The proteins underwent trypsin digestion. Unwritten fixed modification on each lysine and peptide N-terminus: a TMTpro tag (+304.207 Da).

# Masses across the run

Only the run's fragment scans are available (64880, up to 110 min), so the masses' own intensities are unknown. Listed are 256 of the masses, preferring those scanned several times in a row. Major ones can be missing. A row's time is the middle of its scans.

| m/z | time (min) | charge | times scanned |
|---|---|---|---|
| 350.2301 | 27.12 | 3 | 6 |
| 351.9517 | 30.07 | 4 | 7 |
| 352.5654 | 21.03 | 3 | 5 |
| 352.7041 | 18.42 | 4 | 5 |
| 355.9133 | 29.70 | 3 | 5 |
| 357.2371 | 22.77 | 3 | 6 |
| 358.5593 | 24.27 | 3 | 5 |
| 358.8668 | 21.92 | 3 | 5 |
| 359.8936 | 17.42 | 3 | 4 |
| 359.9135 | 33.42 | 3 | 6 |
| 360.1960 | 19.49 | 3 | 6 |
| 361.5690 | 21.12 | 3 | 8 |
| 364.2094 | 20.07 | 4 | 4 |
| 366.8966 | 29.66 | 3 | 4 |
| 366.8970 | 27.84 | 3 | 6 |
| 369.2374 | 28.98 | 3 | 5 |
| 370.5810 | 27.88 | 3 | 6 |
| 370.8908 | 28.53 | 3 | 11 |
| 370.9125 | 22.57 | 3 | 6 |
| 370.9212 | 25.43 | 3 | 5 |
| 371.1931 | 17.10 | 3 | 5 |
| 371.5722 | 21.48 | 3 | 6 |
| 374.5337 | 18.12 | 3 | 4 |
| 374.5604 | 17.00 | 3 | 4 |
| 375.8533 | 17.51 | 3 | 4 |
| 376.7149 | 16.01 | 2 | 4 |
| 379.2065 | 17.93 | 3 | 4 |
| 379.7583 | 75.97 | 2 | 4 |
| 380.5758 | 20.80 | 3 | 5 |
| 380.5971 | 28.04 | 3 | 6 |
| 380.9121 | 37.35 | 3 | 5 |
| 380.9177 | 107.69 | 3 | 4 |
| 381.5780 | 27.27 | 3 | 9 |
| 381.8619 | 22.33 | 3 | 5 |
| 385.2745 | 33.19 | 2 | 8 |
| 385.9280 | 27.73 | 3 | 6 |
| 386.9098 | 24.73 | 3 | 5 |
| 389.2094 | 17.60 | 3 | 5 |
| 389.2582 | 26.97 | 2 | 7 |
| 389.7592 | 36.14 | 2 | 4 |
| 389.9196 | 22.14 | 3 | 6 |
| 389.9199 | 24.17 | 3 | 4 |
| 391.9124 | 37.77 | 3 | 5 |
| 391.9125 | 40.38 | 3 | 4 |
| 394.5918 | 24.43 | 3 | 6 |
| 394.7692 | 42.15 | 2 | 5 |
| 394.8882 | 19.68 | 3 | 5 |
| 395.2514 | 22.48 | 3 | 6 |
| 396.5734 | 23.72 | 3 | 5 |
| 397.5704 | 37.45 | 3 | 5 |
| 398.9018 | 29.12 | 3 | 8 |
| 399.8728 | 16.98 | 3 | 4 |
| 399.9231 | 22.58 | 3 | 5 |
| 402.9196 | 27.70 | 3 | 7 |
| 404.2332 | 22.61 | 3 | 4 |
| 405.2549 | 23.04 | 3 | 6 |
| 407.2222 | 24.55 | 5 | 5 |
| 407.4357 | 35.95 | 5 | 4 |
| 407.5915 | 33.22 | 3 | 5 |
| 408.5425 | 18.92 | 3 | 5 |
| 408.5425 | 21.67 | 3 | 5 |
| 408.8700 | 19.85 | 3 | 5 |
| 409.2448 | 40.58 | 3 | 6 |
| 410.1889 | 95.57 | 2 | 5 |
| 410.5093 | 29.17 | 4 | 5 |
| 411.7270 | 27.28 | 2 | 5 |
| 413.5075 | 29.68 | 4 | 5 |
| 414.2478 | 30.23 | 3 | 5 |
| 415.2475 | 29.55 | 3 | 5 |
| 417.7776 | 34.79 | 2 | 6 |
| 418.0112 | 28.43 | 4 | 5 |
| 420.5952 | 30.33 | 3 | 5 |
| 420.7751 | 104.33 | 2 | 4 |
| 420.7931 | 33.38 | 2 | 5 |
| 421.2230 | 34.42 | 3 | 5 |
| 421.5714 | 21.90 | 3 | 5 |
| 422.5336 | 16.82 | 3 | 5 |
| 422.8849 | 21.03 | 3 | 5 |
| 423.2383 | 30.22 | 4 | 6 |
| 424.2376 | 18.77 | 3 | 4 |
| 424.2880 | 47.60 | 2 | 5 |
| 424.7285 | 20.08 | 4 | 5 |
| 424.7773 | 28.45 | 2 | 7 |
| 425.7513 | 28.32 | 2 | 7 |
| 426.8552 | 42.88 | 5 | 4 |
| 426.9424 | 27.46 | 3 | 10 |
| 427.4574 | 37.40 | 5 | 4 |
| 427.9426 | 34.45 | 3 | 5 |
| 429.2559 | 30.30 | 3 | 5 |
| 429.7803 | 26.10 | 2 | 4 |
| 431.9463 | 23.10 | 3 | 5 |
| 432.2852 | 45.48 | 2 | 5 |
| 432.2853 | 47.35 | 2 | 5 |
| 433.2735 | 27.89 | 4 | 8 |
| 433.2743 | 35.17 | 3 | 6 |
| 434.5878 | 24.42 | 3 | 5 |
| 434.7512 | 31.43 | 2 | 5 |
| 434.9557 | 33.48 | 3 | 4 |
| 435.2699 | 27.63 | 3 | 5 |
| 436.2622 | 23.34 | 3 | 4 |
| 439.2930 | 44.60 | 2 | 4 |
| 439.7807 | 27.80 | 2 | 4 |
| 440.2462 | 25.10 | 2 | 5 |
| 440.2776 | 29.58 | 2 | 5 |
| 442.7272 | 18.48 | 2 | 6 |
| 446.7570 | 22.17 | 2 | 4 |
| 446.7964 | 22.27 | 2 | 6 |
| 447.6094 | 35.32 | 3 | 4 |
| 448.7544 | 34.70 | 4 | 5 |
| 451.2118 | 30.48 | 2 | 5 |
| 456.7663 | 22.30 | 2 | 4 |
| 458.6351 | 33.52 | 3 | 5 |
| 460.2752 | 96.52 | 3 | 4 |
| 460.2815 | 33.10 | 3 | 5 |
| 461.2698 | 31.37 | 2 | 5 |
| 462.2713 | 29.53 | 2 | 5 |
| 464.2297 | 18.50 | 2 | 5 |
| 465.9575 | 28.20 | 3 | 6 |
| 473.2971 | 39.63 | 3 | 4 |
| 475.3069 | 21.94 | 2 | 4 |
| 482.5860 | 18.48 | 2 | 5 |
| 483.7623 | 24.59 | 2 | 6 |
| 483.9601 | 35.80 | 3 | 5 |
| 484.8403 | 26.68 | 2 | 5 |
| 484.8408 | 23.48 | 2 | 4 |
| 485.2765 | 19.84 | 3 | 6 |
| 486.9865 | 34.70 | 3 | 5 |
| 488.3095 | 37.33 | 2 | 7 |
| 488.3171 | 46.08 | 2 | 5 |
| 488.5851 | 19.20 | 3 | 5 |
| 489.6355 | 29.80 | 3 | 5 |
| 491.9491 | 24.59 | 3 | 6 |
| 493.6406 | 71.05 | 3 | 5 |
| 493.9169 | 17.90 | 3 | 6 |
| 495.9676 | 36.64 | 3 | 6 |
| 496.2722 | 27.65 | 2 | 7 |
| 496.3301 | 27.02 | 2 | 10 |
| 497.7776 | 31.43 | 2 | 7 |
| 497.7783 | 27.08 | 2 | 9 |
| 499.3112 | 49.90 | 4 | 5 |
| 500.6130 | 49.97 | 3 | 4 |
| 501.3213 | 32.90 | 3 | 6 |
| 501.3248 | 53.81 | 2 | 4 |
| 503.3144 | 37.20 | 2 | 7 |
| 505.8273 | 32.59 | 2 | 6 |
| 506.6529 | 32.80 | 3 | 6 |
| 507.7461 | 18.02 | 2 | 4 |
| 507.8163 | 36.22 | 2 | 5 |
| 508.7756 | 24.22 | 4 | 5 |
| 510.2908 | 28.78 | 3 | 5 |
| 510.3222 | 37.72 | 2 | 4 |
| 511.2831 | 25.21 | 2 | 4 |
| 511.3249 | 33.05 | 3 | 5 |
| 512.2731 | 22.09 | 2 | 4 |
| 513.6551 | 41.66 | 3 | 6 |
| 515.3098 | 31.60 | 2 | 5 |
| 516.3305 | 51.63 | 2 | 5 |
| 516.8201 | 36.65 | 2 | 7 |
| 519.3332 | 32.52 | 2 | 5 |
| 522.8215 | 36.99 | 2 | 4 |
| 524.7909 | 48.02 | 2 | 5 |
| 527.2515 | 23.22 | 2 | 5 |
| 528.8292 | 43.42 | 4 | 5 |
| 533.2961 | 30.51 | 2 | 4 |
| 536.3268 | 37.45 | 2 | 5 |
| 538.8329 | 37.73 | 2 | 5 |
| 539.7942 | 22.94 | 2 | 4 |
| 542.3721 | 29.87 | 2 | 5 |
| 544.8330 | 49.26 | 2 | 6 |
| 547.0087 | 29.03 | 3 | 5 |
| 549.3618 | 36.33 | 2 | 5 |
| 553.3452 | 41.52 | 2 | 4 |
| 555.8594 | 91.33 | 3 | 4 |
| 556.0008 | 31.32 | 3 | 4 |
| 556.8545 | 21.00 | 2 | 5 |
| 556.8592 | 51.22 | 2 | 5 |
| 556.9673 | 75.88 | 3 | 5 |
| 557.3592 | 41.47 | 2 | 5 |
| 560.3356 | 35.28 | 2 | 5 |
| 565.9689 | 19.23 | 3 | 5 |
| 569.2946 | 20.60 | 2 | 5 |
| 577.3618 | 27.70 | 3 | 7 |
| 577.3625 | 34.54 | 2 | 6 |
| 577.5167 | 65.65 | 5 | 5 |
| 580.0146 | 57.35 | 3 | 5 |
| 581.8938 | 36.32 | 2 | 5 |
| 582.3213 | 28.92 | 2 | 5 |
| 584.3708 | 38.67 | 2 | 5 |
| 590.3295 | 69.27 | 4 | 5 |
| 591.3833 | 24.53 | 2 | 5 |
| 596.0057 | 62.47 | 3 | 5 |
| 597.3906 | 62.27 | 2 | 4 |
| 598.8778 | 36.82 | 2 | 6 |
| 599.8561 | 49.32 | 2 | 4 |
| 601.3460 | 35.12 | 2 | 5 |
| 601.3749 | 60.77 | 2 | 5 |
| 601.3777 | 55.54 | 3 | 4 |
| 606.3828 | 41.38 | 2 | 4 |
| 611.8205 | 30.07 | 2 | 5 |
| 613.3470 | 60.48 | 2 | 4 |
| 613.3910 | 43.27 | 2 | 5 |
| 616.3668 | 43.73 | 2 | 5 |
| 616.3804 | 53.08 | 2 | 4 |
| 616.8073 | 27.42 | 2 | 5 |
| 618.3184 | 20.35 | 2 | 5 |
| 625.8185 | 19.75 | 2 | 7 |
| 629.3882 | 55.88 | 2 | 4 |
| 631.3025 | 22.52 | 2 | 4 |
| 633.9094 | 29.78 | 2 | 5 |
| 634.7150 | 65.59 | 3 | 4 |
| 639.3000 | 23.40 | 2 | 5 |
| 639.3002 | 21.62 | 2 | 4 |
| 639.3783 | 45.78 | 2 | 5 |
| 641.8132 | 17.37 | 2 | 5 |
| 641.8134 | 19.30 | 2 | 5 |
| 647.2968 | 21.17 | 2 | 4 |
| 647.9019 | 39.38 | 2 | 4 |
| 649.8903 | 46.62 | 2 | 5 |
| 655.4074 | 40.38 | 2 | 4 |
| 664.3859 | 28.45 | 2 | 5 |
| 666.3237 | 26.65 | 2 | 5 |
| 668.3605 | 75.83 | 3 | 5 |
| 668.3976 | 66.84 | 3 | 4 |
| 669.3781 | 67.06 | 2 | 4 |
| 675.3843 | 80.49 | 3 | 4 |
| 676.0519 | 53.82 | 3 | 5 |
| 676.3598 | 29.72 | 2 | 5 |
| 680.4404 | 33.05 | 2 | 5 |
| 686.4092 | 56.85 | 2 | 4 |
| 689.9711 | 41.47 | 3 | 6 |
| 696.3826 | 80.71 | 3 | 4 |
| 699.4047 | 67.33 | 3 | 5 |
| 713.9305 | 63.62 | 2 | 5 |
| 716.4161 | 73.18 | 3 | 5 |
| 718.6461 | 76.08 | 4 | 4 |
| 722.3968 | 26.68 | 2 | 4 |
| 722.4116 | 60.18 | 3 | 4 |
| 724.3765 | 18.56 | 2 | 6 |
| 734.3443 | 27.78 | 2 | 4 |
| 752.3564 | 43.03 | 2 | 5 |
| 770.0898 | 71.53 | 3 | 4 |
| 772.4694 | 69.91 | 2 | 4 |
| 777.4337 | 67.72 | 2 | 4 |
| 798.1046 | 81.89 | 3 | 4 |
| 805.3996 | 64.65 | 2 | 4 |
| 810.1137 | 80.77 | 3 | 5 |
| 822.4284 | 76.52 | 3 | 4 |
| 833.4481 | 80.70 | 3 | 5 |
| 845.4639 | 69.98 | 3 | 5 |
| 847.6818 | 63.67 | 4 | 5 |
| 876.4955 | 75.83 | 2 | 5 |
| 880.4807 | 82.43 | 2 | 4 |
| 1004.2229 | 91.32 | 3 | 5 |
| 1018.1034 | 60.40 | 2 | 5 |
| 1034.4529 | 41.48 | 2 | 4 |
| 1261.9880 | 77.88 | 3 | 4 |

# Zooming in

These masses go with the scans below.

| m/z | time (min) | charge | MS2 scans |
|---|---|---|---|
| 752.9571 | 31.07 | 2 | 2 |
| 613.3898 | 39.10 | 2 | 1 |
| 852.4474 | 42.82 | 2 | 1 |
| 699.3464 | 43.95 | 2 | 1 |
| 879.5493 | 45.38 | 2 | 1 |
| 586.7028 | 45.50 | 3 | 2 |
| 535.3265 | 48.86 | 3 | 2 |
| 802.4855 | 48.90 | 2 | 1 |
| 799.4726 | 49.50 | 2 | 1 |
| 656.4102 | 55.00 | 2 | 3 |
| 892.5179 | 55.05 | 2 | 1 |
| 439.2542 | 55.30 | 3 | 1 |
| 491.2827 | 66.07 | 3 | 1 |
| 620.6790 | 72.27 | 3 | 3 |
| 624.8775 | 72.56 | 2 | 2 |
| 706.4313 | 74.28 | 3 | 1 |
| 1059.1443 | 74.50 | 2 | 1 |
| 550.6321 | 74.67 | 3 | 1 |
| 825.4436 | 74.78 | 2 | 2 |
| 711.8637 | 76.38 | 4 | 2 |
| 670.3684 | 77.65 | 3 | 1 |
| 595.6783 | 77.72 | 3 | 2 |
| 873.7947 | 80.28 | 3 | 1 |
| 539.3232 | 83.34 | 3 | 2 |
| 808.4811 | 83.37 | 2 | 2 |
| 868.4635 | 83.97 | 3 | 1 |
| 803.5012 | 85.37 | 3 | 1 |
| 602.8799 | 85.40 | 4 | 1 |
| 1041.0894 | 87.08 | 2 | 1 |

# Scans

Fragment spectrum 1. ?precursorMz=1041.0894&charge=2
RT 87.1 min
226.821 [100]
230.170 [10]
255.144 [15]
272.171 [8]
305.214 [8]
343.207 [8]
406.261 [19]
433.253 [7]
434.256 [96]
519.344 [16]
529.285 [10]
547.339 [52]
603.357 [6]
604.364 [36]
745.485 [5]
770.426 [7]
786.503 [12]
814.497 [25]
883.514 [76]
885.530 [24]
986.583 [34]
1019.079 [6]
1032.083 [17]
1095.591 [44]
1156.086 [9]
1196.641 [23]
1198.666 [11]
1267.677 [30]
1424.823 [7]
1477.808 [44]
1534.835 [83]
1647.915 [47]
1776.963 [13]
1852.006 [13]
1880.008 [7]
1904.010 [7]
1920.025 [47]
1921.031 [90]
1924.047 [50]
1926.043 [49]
Peak identities:
- y2-NH3, 255.144
- y2, 272.171
- tag ion, 305.214
- y3, 343.207
- a1, 406.261
- b1, 434.256
- a2, 519.344
- y4, 529.285
- b2, 547.339
- b3, 604.364
- y6, 770.426
- a5, 786.503
- b5, 814.497
- y7, 883.514
- b6, 885.530
- b7, 986.583
- p-H2O^2, 1032.083
- y9, 1095.591
- y10, 1196.641
- b9, 1198.666
- y11, 1267.677
- b11, 1424.823
- y13, 1477.808
- y14, 1534.835
- y15, 1647.915
Candidates, best first: {"EIGPIATPDLIQWAPR": "99%"}

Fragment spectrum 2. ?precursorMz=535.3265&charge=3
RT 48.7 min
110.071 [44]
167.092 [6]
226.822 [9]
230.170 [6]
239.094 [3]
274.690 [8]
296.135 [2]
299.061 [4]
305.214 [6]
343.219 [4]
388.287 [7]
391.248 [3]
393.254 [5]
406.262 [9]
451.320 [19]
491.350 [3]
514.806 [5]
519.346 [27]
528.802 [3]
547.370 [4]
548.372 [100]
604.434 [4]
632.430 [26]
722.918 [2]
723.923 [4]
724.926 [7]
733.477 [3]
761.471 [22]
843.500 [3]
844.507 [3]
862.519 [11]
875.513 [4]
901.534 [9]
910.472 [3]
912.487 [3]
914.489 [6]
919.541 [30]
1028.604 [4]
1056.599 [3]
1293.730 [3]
Peak identities:
- immonium H, 110.071
- y2^2, 274.690
- internal TGH, 296.135
- tag ion, 305.214
- y3^2, 343.219
- b1, 406.262
- y1, 451.320
- a2, 491.350
- b2, 519.346
- b7^2, 528.802
- y2, 548.372
- a3, 604.434
- b3, 632.430
- a4, 733.477
- b4, 761.471
- y5, 843.500
- b5-H2O, 844.507
- b5, 862.519
- b6-H2O, 901.534
- b6, 919.541
- a7, 1028.604
- b7, 1056.599
Candidates, best first: {"TLIETGHPK": "99%"}

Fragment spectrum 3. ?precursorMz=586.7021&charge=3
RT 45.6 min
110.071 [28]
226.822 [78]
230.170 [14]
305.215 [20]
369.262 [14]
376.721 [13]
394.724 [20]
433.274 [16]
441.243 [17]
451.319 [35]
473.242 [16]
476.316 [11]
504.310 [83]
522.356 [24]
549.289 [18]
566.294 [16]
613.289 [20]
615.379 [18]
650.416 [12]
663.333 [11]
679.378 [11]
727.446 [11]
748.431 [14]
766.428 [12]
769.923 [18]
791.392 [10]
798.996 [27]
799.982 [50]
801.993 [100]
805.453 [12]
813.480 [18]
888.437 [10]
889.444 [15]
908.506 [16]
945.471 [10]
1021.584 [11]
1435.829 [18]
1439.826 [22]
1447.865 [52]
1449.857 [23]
Peak identities:
- tag ion, 305.215
- b1^2, 369.262
- y1, 451.319
- y2, 522.356
- y6, 908.506
- y7, 1021.584
Candidates, best first: {"KLSPSDAK": "60%", "KIAAEEGK": "15%"}
Apparently also in the isolation window: AGAPFGPGANPM(+15.99)HGR, charge 3, m/z 586.30; its peaks: b2 433.274, b3 504.310, y5 613.289, b5 748.431, b6 805.453

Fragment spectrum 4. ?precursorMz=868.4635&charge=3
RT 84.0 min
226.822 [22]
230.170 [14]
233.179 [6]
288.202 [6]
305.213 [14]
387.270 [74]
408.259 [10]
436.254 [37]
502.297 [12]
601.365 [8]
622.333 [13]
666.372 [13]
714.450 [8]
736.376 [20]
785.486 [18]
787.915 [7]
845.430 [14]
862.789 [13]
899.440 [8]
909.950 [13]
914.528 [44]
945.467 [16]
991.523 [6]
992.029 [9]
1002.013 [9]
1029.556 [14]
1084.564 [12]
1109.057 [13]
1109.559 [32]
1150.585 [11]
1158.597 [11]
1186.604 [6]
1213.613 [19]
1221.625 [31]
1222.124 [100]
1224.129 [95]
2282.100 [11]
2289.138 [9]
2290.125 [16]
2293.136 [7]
Peak identities:
- y2, 288.202
- tag ion, 305.213
- y3, 387.270
- a1, 408.259
- b1, 436.254
- y4, 502.297
- y5, 601.365
- b2, 622.333
- b5^2, 666.372
- y6, 714.450
- b3, 736.376
- y7, 785.486
- b7^2, 787.915
- b8^2, 845.430
- p-NH3^3, 862.789
- b4, 899.440
- b9^2, 909.950
- y8, 914.528
- b10^2, 945.467
- y14^2, 991.523
- y14^2 isotope, 992.029
- b11^2, 1002.013
- y9, 1029.556
- y15^2, 1084.564
- b13^2, 1109.057
- b13^2 isotope, 1109.559
- y10, 1158.597
Candidates, best first: {"MWNYKNEDEALVDVLR": "99%"}

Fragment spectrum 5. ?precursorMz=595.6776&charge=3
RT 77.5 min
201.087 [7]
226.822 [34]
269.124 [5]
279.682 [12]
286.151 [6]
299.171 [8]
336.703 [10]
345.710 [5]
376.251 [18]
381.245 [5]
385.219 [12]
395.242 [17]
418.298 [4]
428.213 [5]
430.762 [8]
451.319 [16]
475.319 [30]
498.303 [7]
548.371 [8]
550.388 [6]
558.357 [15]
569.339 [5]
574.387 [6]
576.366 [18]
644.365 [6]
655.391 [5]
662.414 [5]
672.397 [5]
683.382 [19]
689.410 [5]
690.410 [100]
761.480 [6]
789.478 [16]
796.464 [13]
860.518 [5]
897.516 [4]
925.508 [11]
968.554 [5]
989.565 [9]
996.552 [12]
Peak identities:
- internal AE, 201.087
- y2-NH3, 269.124
- y2, 286.151
- internal LNA, 299.171
- b1, 376.251
- y3, 385.219
- internal AELN, 428.213
- b2, 475.319
- y4, 498.303
- a3, 548.371
- b3-H2O, 558.357
- y5, 569.339
- b3, 576.366
- a4, 662.414
- b4-H2O, 672.397
- y6, 683.382
- b4, 690.410
- a5, 761.480
- b5, 789.478
- y7, 796.464
- b6, 860.518
- y8, 925.508
- b7, 989.565
- y9, 996.552
Candidates, best first: {"AVTNVAELNALVE(-18.01)R": "85%"}

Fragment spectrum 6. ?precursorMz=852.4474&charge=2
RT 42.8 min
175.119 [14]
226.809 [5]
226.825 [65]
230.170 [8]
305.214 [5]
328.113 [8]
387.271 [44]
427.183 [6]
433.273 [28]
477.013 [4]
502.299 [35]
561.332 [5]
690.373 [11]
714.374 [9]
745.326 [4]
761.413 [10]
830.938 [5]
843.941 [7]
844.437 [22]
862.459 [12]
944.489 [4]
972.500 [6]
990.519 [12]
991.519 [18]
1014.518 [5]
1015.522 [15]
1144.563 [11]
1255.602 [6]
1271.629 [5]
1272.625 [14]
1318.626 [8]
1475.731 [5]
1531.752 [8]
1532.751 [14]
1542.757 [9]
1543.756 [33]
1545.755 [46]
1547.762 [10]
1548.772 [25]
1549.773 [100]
Peak identities:
- y1, 175.119
- tag ion, 305.214
- internal PDD, 328.113
- y3, 387.271
- internal PDDV, 427.183
- b1, 433.273
- y4, 502.299
- b2, 561.332
- b3, 690.373
- y6, 714.374
- b4, 761.413
- p-NH3^2, 843.941
- b5, 862.459
- b6-H2O, 972.500
- b6, 990.519
- y9, 1014.518
- y11, 1271.629
Candidates, best first: {"QQEATQPDDVIR": "99%"}

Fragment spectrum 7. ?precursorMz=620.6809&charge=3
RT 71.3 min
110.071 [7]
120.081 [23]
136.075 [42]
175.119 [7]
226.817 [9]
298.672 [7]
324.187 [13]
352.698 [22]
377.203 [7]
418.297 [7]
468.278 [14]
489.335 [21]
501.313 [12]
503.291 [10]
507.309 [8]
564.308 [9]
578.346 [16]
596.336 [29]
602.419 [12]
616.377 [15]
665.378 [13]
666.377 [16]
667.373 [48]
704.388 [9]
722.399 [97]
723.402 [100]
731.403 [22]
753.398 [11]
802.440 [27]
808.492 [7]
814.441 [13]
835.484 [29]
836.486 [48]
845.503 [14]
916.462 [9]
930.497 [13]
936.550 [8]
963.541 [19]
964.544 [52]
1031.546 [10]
Peak identities:
- immonium H, 110.071
- immonium Y, 136.075
- y1, 175.119
- y7^2, 377.203
- b1, 418.297
- b2, 489.335
- y5, 501.313
- b3, 602.419
- y7, 753.398
- b5, 845.503
- y8, 916.462
Candidates, best first: {"LAIQDVYHDAVGVR": "99%"}

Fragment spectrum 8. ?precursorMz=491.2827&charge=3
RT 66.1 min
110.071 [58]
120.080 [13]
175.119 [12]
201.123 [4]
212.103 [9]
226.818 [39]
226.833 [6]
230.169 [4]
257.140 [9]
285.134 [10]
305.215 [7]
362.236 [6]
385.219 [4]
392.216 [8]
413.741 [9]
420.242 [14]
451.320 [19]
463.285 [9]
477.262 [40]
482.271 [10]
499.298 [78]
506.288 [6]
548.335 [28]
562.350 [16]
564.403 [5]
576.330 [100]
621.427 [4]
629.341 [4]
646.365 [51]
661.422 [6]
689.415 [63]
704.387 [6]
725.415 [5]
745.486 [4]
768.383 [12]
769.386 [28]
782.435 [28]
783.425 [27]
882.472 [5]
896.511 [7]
Peak identities:
- immonium H, 110.071
- immonium F, 120.080
- y1, 175.119
- internal PN, 212.103
- internal HF-CO, 257.140
- internal HF, 285.134
- tag ion, 305.215
- y3-NH3, 385.219
- y6^2, 392.216
- b5^2, 413.741
- b1, 420.242
- b2, 477.262
- y4-NH3, 482.271
- y4, 499.298
- a3, 548.335
- b3, 576.330
- y5-NH3, 629.341
- y5, 646.365
- a4, 661.422
- b4, 689.415
- y6, 783.425
- y7, 896.511
Candidates, best first: {"DGVIHFPNIR": "99%"}

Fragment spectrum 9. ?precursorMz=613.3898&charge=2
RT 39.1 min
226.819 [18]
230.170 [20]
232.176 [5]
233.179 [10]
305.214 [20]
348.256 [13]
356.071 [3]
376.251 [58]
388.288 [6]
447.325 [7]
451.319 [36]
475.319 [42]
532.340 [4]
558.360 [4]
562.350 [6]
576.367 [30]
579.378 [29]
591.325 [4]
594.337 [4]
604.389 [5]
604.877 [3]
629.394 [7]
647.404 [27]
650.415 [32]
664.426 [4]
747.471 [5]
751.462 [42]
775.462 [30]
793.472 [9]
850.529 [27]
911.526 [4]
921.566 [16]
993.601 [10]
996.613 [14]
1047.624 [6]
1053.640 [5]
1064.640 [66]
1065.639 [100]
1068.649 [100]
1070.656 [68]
Peak identities:
- tag ion, 305.214
- a1, 348.256
- b1, 376.251
- a2, 447.325
- y1, 451.319
- b2, 475.319
- b3-H2O, 558.360
- y3-NH3, 562.350
- b3, 576.367
- y3, 579.378
- p-H2O^2, 604.389
- p-NH3^2, 604.877
- b4-H2O, 629.394
- b4, 647.404
- y4, 650.415
- a6, 747.471
- y5, 751.462
- b6, 775.462
- y6, 850.529
Candidates, best first: {"AVTAAGK": "85%"}

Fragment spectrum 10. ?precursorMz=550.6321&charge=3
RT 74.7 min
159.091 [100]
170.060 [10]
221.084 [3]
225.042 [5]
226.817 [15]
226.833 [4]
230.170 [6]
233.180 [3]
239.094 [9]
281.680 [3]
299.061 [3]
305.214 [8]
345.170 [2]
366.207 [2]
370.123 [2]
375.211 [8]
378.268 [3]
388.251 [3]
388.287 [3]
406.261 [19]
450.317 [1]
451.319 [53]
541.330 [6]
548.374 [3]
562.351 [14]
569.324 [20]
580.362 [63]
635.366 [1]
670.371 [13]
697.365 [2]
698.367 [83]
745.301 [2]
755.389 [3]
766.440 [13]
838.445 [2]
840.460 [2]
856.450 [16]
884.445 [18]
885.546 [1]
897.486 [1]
Peak identities:
- immonium W, 159.091
- y2-H2O^2, 281.680
- tag ion, 305.214
- y3-NH3^2, 375.211
- a1, 378.268
- b1, 406.261
- y1, 451.319
- a2, 541.330
- y2-H2O, 562.351
- b2, 569.324
- y2, 580.362
- a3, 670.371
- b3, 698.367
- y3, 766.440
- a4, 856.450
- b4, 884.445
Candidates, best first: {"TYEWWEK": "99%"}

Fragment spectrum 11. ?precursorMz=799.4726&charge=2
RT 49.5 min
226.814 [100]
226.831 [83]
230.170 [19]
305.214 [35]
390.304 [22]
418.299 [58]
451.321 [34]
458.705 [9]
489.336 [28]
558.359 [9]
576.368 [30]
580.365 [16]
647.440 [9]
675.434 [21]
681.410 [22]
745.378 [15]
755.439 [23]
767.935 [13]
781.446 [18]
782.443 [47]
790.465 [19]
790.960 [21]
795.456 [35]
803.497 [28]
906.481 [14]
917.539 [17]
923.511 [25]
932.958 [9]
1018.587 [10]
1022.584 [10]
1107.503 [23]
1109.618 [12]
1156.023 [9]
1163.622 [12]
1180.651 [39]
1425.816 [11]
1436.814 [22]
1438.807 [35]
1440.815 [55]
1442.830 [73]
Peak identities:
- tag ion, 305.214
- a1, 390.304
- b1, 418.299
- y1, 451.321
- b2, 489.336
- b3-H2O, 558.359
- b3, 576.368
- y2, 580.365
- a4, 647.440
- b4, 675.434
- y3, 681.410
- p-H2O^2, 790.465
- p-NH3^2, 790.960
- y4, 795.456
- b5, 803.497
- y5-NH3, 906.481
- b6, 917.539
- y5, 923.511
- b7, 1018.587
- y6, 1022.584
- y7, 1109.618
- y8-NH3, 1163.622
- y8, 1180.651
Candidates, best first: {"IASVQNTQ(+0.98)K": "99%"}

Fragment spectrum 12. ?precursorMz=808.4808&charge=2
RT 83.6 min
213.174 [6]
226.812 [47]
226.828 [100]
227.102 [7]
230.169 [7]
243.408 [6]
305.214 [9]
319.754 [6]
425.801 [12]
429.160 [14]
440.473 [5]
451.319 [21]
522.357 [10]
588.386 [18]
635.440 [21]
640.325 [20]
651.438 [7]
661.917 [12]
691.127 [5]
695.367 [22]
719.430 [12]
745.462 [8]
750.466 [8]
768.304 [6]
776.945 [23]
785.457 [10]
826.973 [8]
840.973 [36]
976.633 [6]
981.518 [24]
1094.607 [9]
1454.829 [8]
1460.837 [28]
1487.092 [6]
Peak identities:
- tag ion, 305.214
- y1, 451.319
- y2, 522.357
- y3, 635.440
- b3, 640.325
- y4, 750.466
- y6, 976.633
- b6, 981.518
- b7, 1094.607
Candidates, best first: {"GYDILDLAK": "99%"}

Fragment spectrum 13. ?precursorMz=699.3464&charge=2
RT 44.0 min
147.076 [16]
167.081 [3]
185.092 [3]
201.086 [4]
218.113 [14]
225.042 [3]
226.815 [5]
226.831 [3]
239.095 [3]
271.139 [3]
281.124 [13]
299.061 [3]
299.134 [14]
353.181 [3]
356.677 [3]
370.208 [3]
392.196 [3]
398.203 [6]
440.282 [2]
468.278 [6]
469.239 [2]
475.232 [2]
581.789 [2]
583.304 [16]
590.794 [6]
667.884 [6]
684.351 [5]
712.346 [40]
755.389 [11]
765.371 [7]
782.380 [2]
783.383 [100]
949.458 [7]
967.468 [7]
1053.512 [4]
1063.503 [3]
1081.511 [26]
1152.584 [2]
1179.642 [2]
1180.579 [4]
Peak identities:
- y1, 147.076
- internal PS-H2O, 167.081
- internal PS, 185.092
- y2-NH3, 201.086
- y2, 218.113
- internal PSN-H2O, 281.124
- internal PSN, 299.134
- internal PSNV, 398.203
- a1, 440.282
- b1, 468.278
- internal PSNVA, 469.239
- b2, 583.304
- a3, 684.351
- b3, 712.346
- a4, 755.389
- b4-H2O, 765.371
- b4, 783.383
- b6-H2O, 949.458
- b6, 967.468
- a7, 1053.512
- b7-H2O, 1063.503
- b7, 1081.511
- a8, 1152.584
- b8, 1180.579
Candidates, best first: {"YDEAPSNVAQ": "99%"}

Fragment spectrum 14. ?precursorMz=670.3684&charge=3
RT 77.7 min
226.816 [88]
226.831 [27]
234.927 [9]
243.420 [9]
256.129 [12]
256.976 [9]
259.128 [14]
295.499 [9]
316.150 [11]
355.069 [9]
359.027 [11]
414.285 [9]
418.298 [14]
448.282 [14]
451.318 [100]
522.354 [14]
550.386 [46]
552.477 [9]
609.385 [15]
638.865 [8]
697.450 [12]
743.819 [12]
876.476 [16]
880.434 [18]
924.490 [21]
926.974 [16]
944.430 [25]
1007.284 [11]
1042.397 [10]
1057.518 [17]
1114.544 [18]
Peak identities:
- internal GPT, 256.129
- y5^2, 448.282
- y1, 451.318
- y2, 550.386
- y3, 697.450
- b5-CH4SO, 880.434
- b5, 944.430
- b6, 1057.518
- b7, 1114.544
Candidates, best first: {"M(+15.99)SFEELGPTFVK": "99%"}

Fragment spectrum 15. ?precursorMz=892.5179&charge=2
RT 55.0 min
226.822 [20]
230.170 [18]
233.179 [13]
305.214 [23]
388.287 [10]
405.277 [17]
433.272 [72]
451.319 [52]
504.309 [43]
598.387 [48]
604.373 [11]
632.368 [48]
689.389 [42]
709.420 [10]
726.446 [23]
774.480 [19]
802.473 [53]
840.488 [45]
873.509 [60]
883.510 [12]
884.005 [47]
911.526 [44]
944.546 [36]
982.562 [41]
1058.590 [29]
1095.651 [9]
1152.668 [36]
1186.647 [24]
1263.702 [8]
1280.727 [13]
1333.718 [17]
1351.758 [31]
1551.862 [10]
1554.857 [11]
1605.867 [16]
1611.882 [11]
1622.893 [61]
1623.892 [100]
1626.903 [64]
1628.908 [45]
Peak identities:
- tag ion, 305.214
- a1, 405.277
- b1, 433.272
- y1, 451.319
- b2, 504.309
- y2, 598.387
- a3, 604.373
- b3, 632.368
- b4, 689.389
- y3-NH3, 709.420
- y3, 726.446
- a5, 774.480
- b5, 802.473
- y4, 840.488
- b6, 873.509
- p-H2O^2, 883.510
- p-NH3^2, 884.005
- y5, 911.526
- b7, 944.546
- y6, 982.562
- b8, 1058.590
- y7, 1095.651
- y8, 1152.668
- b9, 1186.647
- y9-NH3, 1263.702
- y9, 1280.727
- b10, 1333.718
- y10, 1351.758
Candidates, best first: {"QAQGLAANQFK": "99%"}

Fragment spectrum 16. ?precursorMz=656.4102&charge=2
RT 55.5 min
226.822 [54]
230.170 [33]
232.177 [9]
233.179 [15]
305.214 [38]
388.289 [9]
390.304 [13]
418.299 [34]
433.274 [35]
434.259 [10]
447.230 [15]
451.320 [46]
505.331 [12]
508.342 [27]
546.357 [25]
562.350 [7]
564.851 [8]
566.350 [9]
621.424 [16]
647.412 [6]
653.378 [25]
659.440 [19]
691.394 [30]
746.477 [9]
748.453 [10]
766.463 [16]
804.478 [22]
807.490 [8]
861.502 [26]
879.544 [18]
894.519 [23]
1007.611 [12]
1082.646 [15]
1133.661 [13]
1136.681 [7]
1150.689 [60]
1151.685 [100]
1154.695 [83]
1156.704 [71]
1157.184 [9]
Peak identities:
- tag ion, 305.214
- a1, 390.304
- b1, 418.299
- y1, 451.320
- b2, 505.331
- y2, 508.342
- b3, 562.350
- y3, 621.424
- b4, 691.394
- b5, 804.478
- y5, 807.490
- b6, 861.502
- y6, 894.519
Candidates, best first: {"LSGEIGK": "99%"}

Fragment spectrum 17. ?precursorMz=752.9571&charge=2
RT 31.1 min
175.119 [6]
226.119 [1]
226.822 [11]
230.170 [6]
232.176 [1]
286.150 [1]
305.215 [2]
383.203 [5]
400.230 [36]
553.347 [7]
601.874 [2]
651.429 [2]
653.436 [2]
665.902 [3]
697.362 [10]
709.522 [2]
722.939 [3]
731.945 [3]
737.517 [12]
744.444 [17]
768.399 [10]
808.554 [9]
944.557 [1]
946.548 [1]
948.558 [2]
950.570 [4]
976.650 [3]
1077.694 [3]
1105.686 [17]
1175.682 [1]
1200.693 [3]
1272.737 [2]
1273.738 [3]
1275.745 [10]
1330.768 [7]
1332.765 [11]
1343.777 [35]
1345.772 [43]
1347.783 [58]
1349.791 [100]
Peak identities:
- y1, 175.119
- y2-NH3, 286.150
- tag ion, 305.215
- y3-NH3, 383.203
- y3, 400.230
- b5^2, 553.347
- b6^2, 601.874
- b7^2, 665.902
- y6, 697.362
- a1, 709.522
- b1, 737.517
- p-NH3^2, 744.444
- y7, 768.399
- b2, 808.554
- b4, 976.650
- a5, 1077.694
- b5, 1105.686
Candidates, best first: {"KAPAEPQR": "99%"}

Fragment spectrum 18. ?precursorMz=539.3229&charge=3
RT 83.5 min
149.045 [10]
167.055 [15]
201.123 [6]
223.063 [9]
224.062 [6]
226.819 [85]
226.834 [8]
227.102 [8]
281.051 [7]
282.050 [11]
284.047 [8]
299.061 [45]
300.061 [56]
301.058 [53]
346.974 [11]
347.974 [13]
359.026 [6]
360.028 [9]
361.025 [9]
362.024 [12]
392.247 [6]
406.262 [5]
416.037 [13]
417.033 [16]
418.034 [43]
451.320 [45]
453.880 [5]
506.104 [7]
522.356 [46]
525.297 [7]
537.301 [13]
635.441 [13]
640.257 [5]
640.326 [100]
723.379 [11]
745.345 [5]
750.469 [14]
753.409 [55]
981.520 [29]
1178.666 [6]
Same neutral mass as scan 12, at another charge and at about the same time. The peaks in common include that scan's b3, b6, y1, y2, y3 and y4.
Peak identities:
- y1, 451.320
- y2, 522.356
- b2, 525.297
- y3, 635.441
- b3, 640.326
- y4, 750.469
- b4, 753.409
- b6, 981.520
Candidates, best first: {"GYDILDLAK": "99%"}

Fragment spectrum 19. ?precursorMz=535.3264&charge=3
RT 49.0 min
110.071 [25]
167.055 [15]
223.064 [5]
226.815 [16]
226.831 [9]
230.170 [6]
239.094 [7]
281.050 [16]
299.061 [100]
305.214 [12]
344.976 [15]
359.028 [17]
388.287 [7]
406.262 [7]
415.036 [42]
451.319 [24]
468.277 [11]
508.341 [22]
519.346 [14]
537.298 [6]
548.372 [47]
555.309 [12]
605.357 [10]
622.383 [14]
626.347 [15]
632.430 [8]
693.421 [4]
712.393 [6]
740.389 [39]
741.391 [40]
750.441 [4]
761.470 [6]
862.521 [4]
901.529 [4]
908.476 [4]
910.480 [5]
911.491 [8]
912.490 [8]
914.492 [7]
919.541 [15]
Same precursor as scan 2 and at about the same time. Shared peaks include scan 2's b1, b2, b3, b4, b5, b6, y1 and y2.
Peak identities:
- immonium H, 110.071
- tag ion, 305.214
- b1, 406.262
- y1, 451.319
- b2, 519.346
- y2, 548.372
- b3, 632.430
- b4, 761.470
- b5, 862.521
- b6-H2O, 901.529
- b6, 919.541
Candidates, best first: {"TLIETGHPK": "99%"}
Apparently also in the isolation window: YSANLGANGK, charge 3, m/z 534.97; its peaks: y2 508.341, b2 555.309, y3 622.383, b3 626.347, y4 693.421, b4 740.389, y5 750.441

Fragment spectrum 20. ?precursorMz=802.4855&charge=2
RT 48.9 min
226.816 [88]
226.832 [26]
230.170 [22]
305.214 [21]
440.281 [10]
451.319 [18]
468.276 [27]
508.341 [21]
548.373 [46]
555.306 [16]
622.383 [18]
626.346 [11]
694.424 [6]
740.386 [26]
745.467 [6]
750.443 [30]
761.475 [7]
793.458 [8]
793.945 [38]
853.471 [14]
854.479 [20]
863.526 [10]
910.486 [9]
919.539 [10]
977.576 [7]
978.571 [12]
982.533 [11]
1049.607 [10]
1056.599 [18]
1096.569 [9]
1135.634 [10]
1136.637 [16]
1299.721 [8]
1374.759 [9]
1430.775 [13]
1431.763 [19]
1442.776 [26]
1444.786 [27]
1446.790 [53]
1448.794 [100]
The same neutral mass as scan 19, in a different charge state and at about the same time. The peaks in common include that scan's b4, b6, y1 and y2.
Peak identities:
- tag ion, 305.214
- y1, 451.319
- y2, 548.373
- b4, 761.475
- b6, 919.539
- b7, 1056.599
- b8-H2O, 1135.634
Candidates, best first: {"TLIETGHPK": "90%"}
Apparently also in the isolation window: YSANLGANGK, charge 2, m/z 801.96; its peaks: y2 508.341, b2 555.306, y3 622.383, b3 626.346, b4 740.386, y5 750.443, b5 853.471, y6 863.526

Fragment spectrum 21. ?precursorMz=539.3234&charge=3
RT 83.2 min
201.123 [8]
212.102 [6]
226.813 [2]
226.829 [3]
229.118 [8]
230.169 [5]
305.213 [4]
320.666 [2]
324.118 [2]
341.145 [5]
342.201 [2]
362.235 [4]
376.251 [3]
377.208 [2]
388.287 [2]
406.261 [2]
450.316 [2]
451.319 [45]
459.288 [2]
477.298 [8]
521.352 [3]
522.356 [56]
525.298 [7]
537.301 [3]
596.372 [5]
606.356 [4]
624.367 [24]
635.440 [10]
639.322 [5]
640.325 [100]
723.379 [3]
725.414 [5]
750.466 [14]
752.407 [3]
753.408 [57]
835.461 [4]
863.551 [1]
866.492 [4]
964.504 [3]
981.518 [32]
Same neutral mass as scan 12, in a different charge state and at about the same time. The peaks in common include scan 12's b3, b6, y1, y2, y3 and y4.
Peak identities:
- internal DI-CO, 201.123
- internal DI, 229.118
- tag ion, 305.213
- internal DIL, 342.201
- b1, 362.235
- y1, 451.319
- y2, 522.356
- b2, 525.298
- y3, 635.440
- b3, 640.325
- a4, 725.414
- y4, 750.466
- b4, 753.408
- y5, 863.551
- b5, 866.492
- b6, 981.518
Candidates, best first: {"GYDILDLAK": "99%"}

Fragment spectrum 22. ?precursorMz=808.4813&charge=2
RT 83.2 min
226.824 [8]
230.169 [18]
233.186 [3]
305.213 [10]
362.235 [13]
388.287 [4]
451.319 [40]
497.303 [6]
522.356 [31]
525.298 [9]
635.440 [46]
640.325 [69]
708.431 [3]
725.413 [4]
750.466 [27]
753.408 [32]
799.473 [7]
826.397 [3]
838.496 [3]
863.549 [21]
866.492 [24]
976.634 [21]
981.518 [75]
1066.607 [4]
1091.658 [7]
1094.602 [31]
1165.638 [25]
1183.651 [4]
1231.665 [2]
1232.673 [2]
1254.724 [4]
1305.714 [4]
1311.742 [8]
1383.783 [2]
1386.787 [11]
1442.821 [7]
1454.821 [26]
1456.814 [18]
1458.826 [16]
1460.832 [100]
The same neutral mass as scan 21, at another charge and at about the same time. Shared peaks include scan 21's b4, b5, b6, y1, y2, y3, y4 and y5.
Peak identities:
- tag ion, 305.213
- b1, 362.235
- y1, 451.319
- a2, 497.303
- y2, 522.356
- b2, 525.298
- y3, 635.440
- b3, 640.325
- a4, 725.413
- y4, 750.466
- b4, 753.408
- p-H2O^2, 799.473
- a5, 838.496
- y5, 863.549
- b5, 866.492
- y6, 976.634
- b6, 981.518
- a7, 1066.607
- y7, 1091.658
- b7, 1094.602
- b8, 1165.638
- y8, 1254.724
Candidates, best first: {"GYDILDLAK": "99%"}

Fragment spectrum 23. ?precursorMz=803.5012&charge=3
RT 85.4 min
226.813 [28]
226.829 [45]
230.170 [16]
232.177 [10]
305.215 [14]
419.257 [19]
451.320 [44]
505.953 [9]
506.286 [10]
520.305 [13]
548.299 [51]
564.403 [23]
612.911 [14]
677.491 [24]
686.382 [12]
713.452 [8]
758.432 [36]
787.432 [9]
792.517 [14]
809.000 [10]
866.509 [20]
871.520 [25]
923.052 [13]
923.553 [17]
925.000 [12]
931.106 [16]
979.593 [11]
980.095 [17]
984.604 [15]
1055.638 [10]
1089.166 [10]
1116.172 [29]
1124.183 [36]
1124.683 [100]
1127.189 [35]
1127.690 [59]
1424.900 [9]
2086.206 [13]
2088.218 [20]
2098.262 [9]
Peak identities:
- tag ion, 305.215
- b1, 419.257
- y1, 451.320
- a2, 520.305
- b2, 548.299
- y2, 564.403
- y5^2, 612.911
- y3, 677.491
- b4, 758.432
- y4, 792.517
- b9^2, 809.000
- b10^2, 866.509
- b5, 871.520
- b11^2, 923.052
- b11^2 isotope, 923.553
- y11^2, 931.106
- b12^2, 979.593
- b12^2 isotope, 980.095
- b6, 984.604
- b7, 1055.638
- y7, 1424.900
Candidates, best first: {"NEPLLLAEKDLLK": "99%"}

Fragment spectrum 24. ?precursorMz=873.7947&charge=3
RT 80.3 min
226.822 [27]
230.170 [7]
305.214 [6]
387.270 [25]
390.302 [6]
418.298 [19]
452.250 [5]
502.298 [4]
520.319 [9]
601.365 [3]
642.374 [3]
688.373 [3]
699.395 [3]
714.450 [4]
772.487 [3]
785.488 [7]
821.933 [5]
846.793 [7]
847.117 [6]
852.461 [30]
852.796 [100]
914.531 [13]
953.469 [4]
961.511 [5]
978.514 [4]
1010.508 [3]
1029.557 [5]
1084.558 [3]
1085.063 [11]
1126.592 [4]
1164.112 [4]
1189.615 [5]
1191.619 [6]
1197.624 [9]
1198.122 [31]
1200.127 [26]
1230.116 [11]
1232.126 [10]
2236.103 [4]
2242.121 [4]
Compared with scan 4, the neutral mass is about 15.99 Da heavier. The peaks in common include that scan's y3, y4, y5, y6, y7, y8 and y9. Shifted by that mass, divided by the ion's charge: scan 4's b1 to 452.250, b10^2 to 953.469.
Peak identities:
- tag ion, 305.214
- y3, 387.270
- b1, 452.250
- y4, 502.298
- y5, 601.365
- b3-CH4SO, 688.373
- y6, 714.450
- y7, 785.488
- p-CH4SO^3, 852.461
- y8, 914.531
- b10^2, 953.469
- y9, 1029.557
Candidates, best first: {"M(+15.99)WNYKNEDEALVDVLR": "99%"}

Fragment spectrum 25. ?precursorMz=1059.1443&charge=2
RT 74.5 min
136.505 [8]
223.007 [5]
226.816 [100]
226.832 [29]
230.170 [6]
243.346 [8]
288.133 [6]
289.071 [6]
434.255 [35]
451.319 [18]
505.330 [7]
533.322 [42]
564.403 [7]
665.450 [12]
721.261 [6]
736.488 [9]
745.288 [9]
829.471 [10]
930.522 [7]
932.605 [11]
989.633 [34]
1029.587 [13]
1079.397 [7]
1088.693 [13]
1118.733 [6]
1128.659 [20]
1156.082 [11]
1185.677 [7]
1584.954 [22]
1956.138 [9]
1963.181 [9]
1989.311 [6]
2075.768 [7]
Peak identities:
- b1, 434.255
- y1, 451.319
- a2, 505.330
- b2, 533.322
- y2, 564.403
- y3, 665.450
- y4, 736.488
- b6, 829.471
- b7, 930.522
- y6, 932.605
- y7, 989.633
- b8, 1029.587
- y8, 1088.693
- b9, 1128.659
- b10, 1185.677
- y14, 1584.954
Candidates, best first: {"EVPAGATVVGPVATLK": "99%"}

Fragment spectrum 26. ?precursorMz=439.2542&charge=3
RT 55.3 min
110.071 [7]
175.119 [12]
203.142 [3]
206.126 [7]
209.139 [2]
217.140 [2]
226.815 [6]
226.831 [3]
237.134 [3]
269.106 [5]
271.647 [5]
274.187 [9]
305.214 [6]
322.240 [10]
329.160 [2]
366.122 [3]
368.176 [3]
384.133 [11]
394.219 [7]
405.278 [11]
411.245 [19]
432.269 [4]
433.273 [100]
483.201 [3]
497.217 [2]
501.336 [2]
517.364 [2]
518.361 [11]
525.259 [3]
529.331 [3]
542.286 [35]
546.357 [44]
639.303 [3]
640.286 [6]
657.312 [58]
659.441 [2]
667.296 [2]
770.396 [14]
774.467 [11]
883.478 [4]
Peak identities:
- immonium H, 110.071
- y1, 175.119
- y3^2, 206.126
- internal HV-CO, 209.139
- internal HV, 237.134
- internal MH, 269.106
- y4^2, 271.647
- y2, 274.187
- tag ion, 305.214
- y5^2, 329.160
- internal MHV, 368.176
- internal DMH, 384.133
- y3-NH3, 394.219
- a1, 405.278
- y3, 411.245
- b1, 433.273
- internal DMHV, 483.201
- internal IDMH, 497.217
- a2, 518.361
- y4-NH3, 525.259
- b2-NH3, 529.331
- y4, 542.286
- b2, 546.357
- y5-H2O, 639.303
- y5-NH3, 640.286
- y5, 657.312
- b3, 659.441
- y6, 770.396
- b4, 774.467
- y7, 883.478
Candidates, best first: {"QLIDMHVR": "99%"}

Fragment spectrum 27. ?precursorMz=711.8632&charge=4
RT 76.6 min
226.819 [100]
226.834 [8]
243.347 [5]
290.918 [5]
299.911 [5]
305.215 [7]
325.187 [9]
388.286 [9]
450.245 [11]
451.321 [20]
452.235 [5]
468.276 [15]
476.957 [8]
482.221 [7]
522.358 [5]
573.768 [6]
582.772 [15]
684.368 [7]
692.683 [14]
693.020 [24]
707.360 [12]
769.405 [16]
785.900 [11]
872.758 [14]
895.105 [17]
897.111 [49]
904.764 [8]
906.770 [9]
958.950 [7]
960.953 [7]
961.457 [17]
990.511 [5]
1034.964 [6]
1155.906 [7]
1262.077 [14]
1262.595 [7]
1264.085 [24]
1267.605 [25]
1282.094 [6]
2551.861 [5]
Peak identities: none
Candidates, best first: no confident match

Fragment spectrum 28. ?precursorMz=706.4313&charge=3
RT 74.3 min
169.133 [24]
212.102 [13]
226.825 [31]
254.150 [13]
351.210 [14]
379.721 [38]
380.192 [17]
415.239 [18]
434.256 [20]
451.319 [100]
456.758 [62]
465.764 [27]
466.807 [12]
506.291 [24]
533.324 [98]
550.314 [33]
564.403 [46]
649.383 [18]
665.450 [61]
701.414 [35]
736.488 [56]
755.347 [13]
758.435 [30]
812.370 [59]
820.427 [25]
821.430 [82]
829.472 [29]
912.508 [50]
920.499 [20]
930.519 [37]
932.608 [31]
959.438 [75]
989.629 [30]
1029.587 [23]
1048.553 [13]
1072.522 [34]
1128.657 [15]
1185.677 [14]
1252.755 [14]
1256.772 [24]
The same neutral mass as scan 25, in a different charge state and at about the same time. Shared peaks include scan 25's b9, b10, y1, y2, y3, y4, y6 and y7.
Peak identities:
- internal VGP, 254.150
- b1, 434.256
- y1, 451.319
- y6^2, 466.807
- b2, 533.324
- y2, 564.403
- y3, 665.450
- b4, 701.414
- y4, 736.488
- b5, 758.435
- b6, 829.472
- b7-H2O, 912.508
- b7, 930.519
- y6, 932.608
- y7, 989.629
- b8, 1029.587
- b9, 1128.657
- b10, 1185.677
Candidates, best first: {"EVPAGATVVGPVATLK": "99%"}

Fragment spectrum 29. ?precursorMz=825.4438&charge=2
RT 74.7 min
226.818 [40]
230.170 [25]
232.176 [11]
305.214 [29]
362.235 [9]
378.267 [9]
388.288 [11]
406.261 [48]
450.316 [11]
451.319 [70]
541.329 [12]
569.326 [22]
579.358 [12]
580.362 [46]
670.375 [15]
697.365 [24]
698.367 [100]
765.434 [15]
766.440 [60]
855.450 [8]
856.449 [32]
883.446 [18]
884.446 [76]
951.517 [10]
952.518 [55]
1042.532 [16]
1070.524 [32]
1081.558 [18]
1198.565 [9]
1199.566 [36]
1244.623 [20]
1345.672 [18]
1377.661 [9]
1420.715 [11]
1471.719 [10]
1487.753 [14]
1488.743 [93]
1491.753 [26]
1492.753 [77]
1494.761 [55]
Same neutral mass as scan 10, at another charge and at about the same time. The peaks in common include that scan's b1, b2, b3, b4, y1, y2 and y3.
Peak identities:
- tag ion, 305.214
- a1, 378.267
- b1, 406.261
- y1, 451.319
- a2, 541.329
- b2, 569.326
- y2, 580.362
- a3, 670.375
- b3, 698.367
- y3, 766.440
- a4, 856.449
- b4, 884.446
- y4, 952.518
- a5, 1042.532
- b5, 1070.524
- y5, 1081.558
- b6, 1199.566
- y6, 1244.623
Candidates, best first: {"TYEWWEK": "99%"}

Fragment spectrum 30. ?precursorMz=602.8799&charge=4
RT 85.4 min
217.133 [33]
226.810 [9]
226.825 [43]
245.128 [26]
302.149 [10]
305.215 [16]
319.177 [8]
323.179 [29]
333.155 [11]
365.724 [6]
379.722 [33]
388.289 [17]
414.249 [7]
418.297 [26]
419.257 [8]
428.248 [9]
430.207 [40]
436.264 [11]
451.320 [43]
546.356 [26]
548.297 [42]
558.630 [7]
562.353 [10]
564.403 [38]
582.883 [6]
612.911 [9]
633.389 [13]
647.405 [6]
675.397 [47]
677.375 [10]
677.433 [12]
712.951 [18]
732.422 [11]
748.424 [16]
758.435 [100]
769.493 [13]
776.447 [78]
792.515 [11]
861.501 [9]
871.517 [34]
The same neutral mass as scan 23, at another charge and at about the same time. Recurring here: that scan's b1, b2, b4, b5, y1, y2, y4 and y5^2.
Peak identities:
- tag ion, 305.215
- b1, 419.257
- y1, 451.320
- b2, 548.297
- y2, 564.403
- y5^2, 612.911
- internal AEK, 633.389
- internal EKD, 677.375
- y6^2, 677.433
- y7^2, 712.951
- b4, 758.435
- y8^2, 769.493
- y4, 792.515
- b5, 871.517
Candidates, best first: {"NEPLLLAEKDLLK": "99%"}

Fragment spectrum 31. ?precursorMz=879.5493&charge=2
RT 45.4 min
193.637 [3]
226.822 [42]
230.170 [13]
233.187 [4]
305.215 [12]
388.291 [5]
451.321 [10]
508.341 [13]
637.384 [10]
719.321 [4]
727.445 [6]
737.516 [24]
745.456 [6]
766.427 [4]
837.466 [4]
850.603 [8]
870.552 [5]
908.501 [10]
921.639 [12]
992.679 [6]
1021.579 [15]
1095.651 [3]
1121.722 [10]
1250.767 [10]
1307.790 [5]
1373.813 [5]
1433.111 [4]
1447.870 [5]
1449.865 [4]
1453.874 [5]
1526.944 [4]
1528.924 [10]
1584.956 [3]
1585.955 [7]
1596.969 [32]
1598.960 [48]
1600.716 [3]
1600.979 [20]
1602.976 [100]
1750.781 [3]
Peak identities:
- tag ion, 305.215
- y1, 451.321
- y2, 508.341
- y3, 637.384
- b1, 737.516
- y4, 766.427
- y5, 837.466
- b2, 850.603
- p-H2O^2, 870.552
- y6, 908.501
- b3, 921.639
- b4, 992.679
- y7, 1021.579
- b5, 1121.722
- b6, 1250.767
- b7, 1307.790
Candidates, best first: {"KIAAEEGK": "99%"}

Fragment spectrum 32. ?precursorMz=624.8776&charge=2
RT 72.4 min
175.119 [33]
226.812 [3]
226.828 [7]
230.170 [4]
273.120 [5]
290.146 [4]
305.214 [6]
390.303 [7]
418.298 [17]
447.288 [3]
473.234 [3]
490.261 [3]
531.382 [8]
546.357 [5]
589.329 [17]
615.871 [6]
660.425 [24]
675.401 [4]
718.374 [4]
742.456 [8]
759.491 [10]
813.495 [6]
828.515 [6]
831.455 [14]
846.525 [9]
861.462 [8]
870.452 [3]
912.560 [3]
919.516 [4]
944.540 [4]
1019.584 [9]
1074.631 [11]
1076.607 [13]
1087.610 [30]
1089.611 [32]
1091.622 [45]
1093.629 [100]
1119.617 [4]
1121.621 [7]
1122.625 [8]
Peak identities:
- y1, 175.119
- y2-NH3, 273.120
- y2, 290.146
- tag ion, 305.214
- a1, 390.303
- b1, 418.298
- y4-NH3, 473.234
- y4, 490.261
- b2, 531.382
- y5, 589.329
- p-H2O^2, 615.871
- b3, 660.425
- y6, 718.374
- b4, 759.491
- b5-H2O, 828.515
- y7, 831.455
- b5, 846.525
- b7, 1074.631
Candidates, best first: {"ILEVSLDR": "99%"}

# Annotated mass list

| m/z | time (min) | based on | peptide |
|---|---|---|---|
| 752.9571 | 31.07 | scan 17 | KAPAEPQR |
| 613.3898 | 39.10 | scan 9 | AVTAAGK |
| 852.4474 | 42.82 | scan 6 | QQEATQPDDVIR |
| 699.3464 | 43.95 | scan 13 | YDEAPSNVAQ |
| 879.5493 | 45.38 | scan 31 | KIAAEEGK |
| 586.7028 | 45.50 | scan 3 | KLSPSDAK (uncertain) |
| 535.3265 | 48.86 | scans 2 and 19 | TLIETGHPK |
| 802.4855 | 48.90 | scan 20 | TLIETGHPK |
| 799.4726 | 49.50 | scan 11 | IASVQNTQ(+0.98)K |
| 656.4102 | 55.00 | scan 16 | LSGEIGK |
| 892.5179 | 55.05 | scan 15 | QAQGLAANQFK |
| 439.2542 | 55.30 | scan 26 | QLIDMHVR |
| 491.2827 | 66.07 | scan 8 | DGVIHFPNIR |
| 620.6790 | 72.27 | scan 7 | LAIQDVYHDAVGVR |
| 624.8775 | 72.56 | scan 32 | ILEVSLDR |
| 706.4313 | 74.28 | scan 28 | EVPAGATVVGPVATLK |
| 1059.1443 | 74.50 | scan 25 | EVPAGATVVGPVATLK |
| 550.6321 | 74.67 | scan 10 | TYEWWEK |
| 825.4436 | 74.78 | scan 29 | TYEWWEK |
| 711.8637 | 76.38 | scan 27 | unassigned |
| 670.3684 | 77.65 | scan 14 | M(+15.99)SFEELGPTFVK |
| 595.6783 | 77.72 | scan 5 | AVTNVAELNALVE(-18.01)R |
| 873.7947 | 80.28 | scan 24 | M(+15.99)WNYKNEDEALVDVLR |
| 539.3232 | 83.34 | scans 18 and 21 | GYDILDLAK |
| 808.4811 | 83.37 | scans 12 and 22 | GYDILDLAK |
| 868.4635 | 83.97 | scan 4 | MWNYKNEDEALVDVLR |
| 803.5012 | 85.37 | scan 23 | NEPLLLAEKDLLK |
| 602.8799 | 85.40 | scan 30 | NEPLLLAEKDLLK |
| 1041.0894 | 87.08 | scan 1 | EIGPIATPDLIQWAPR |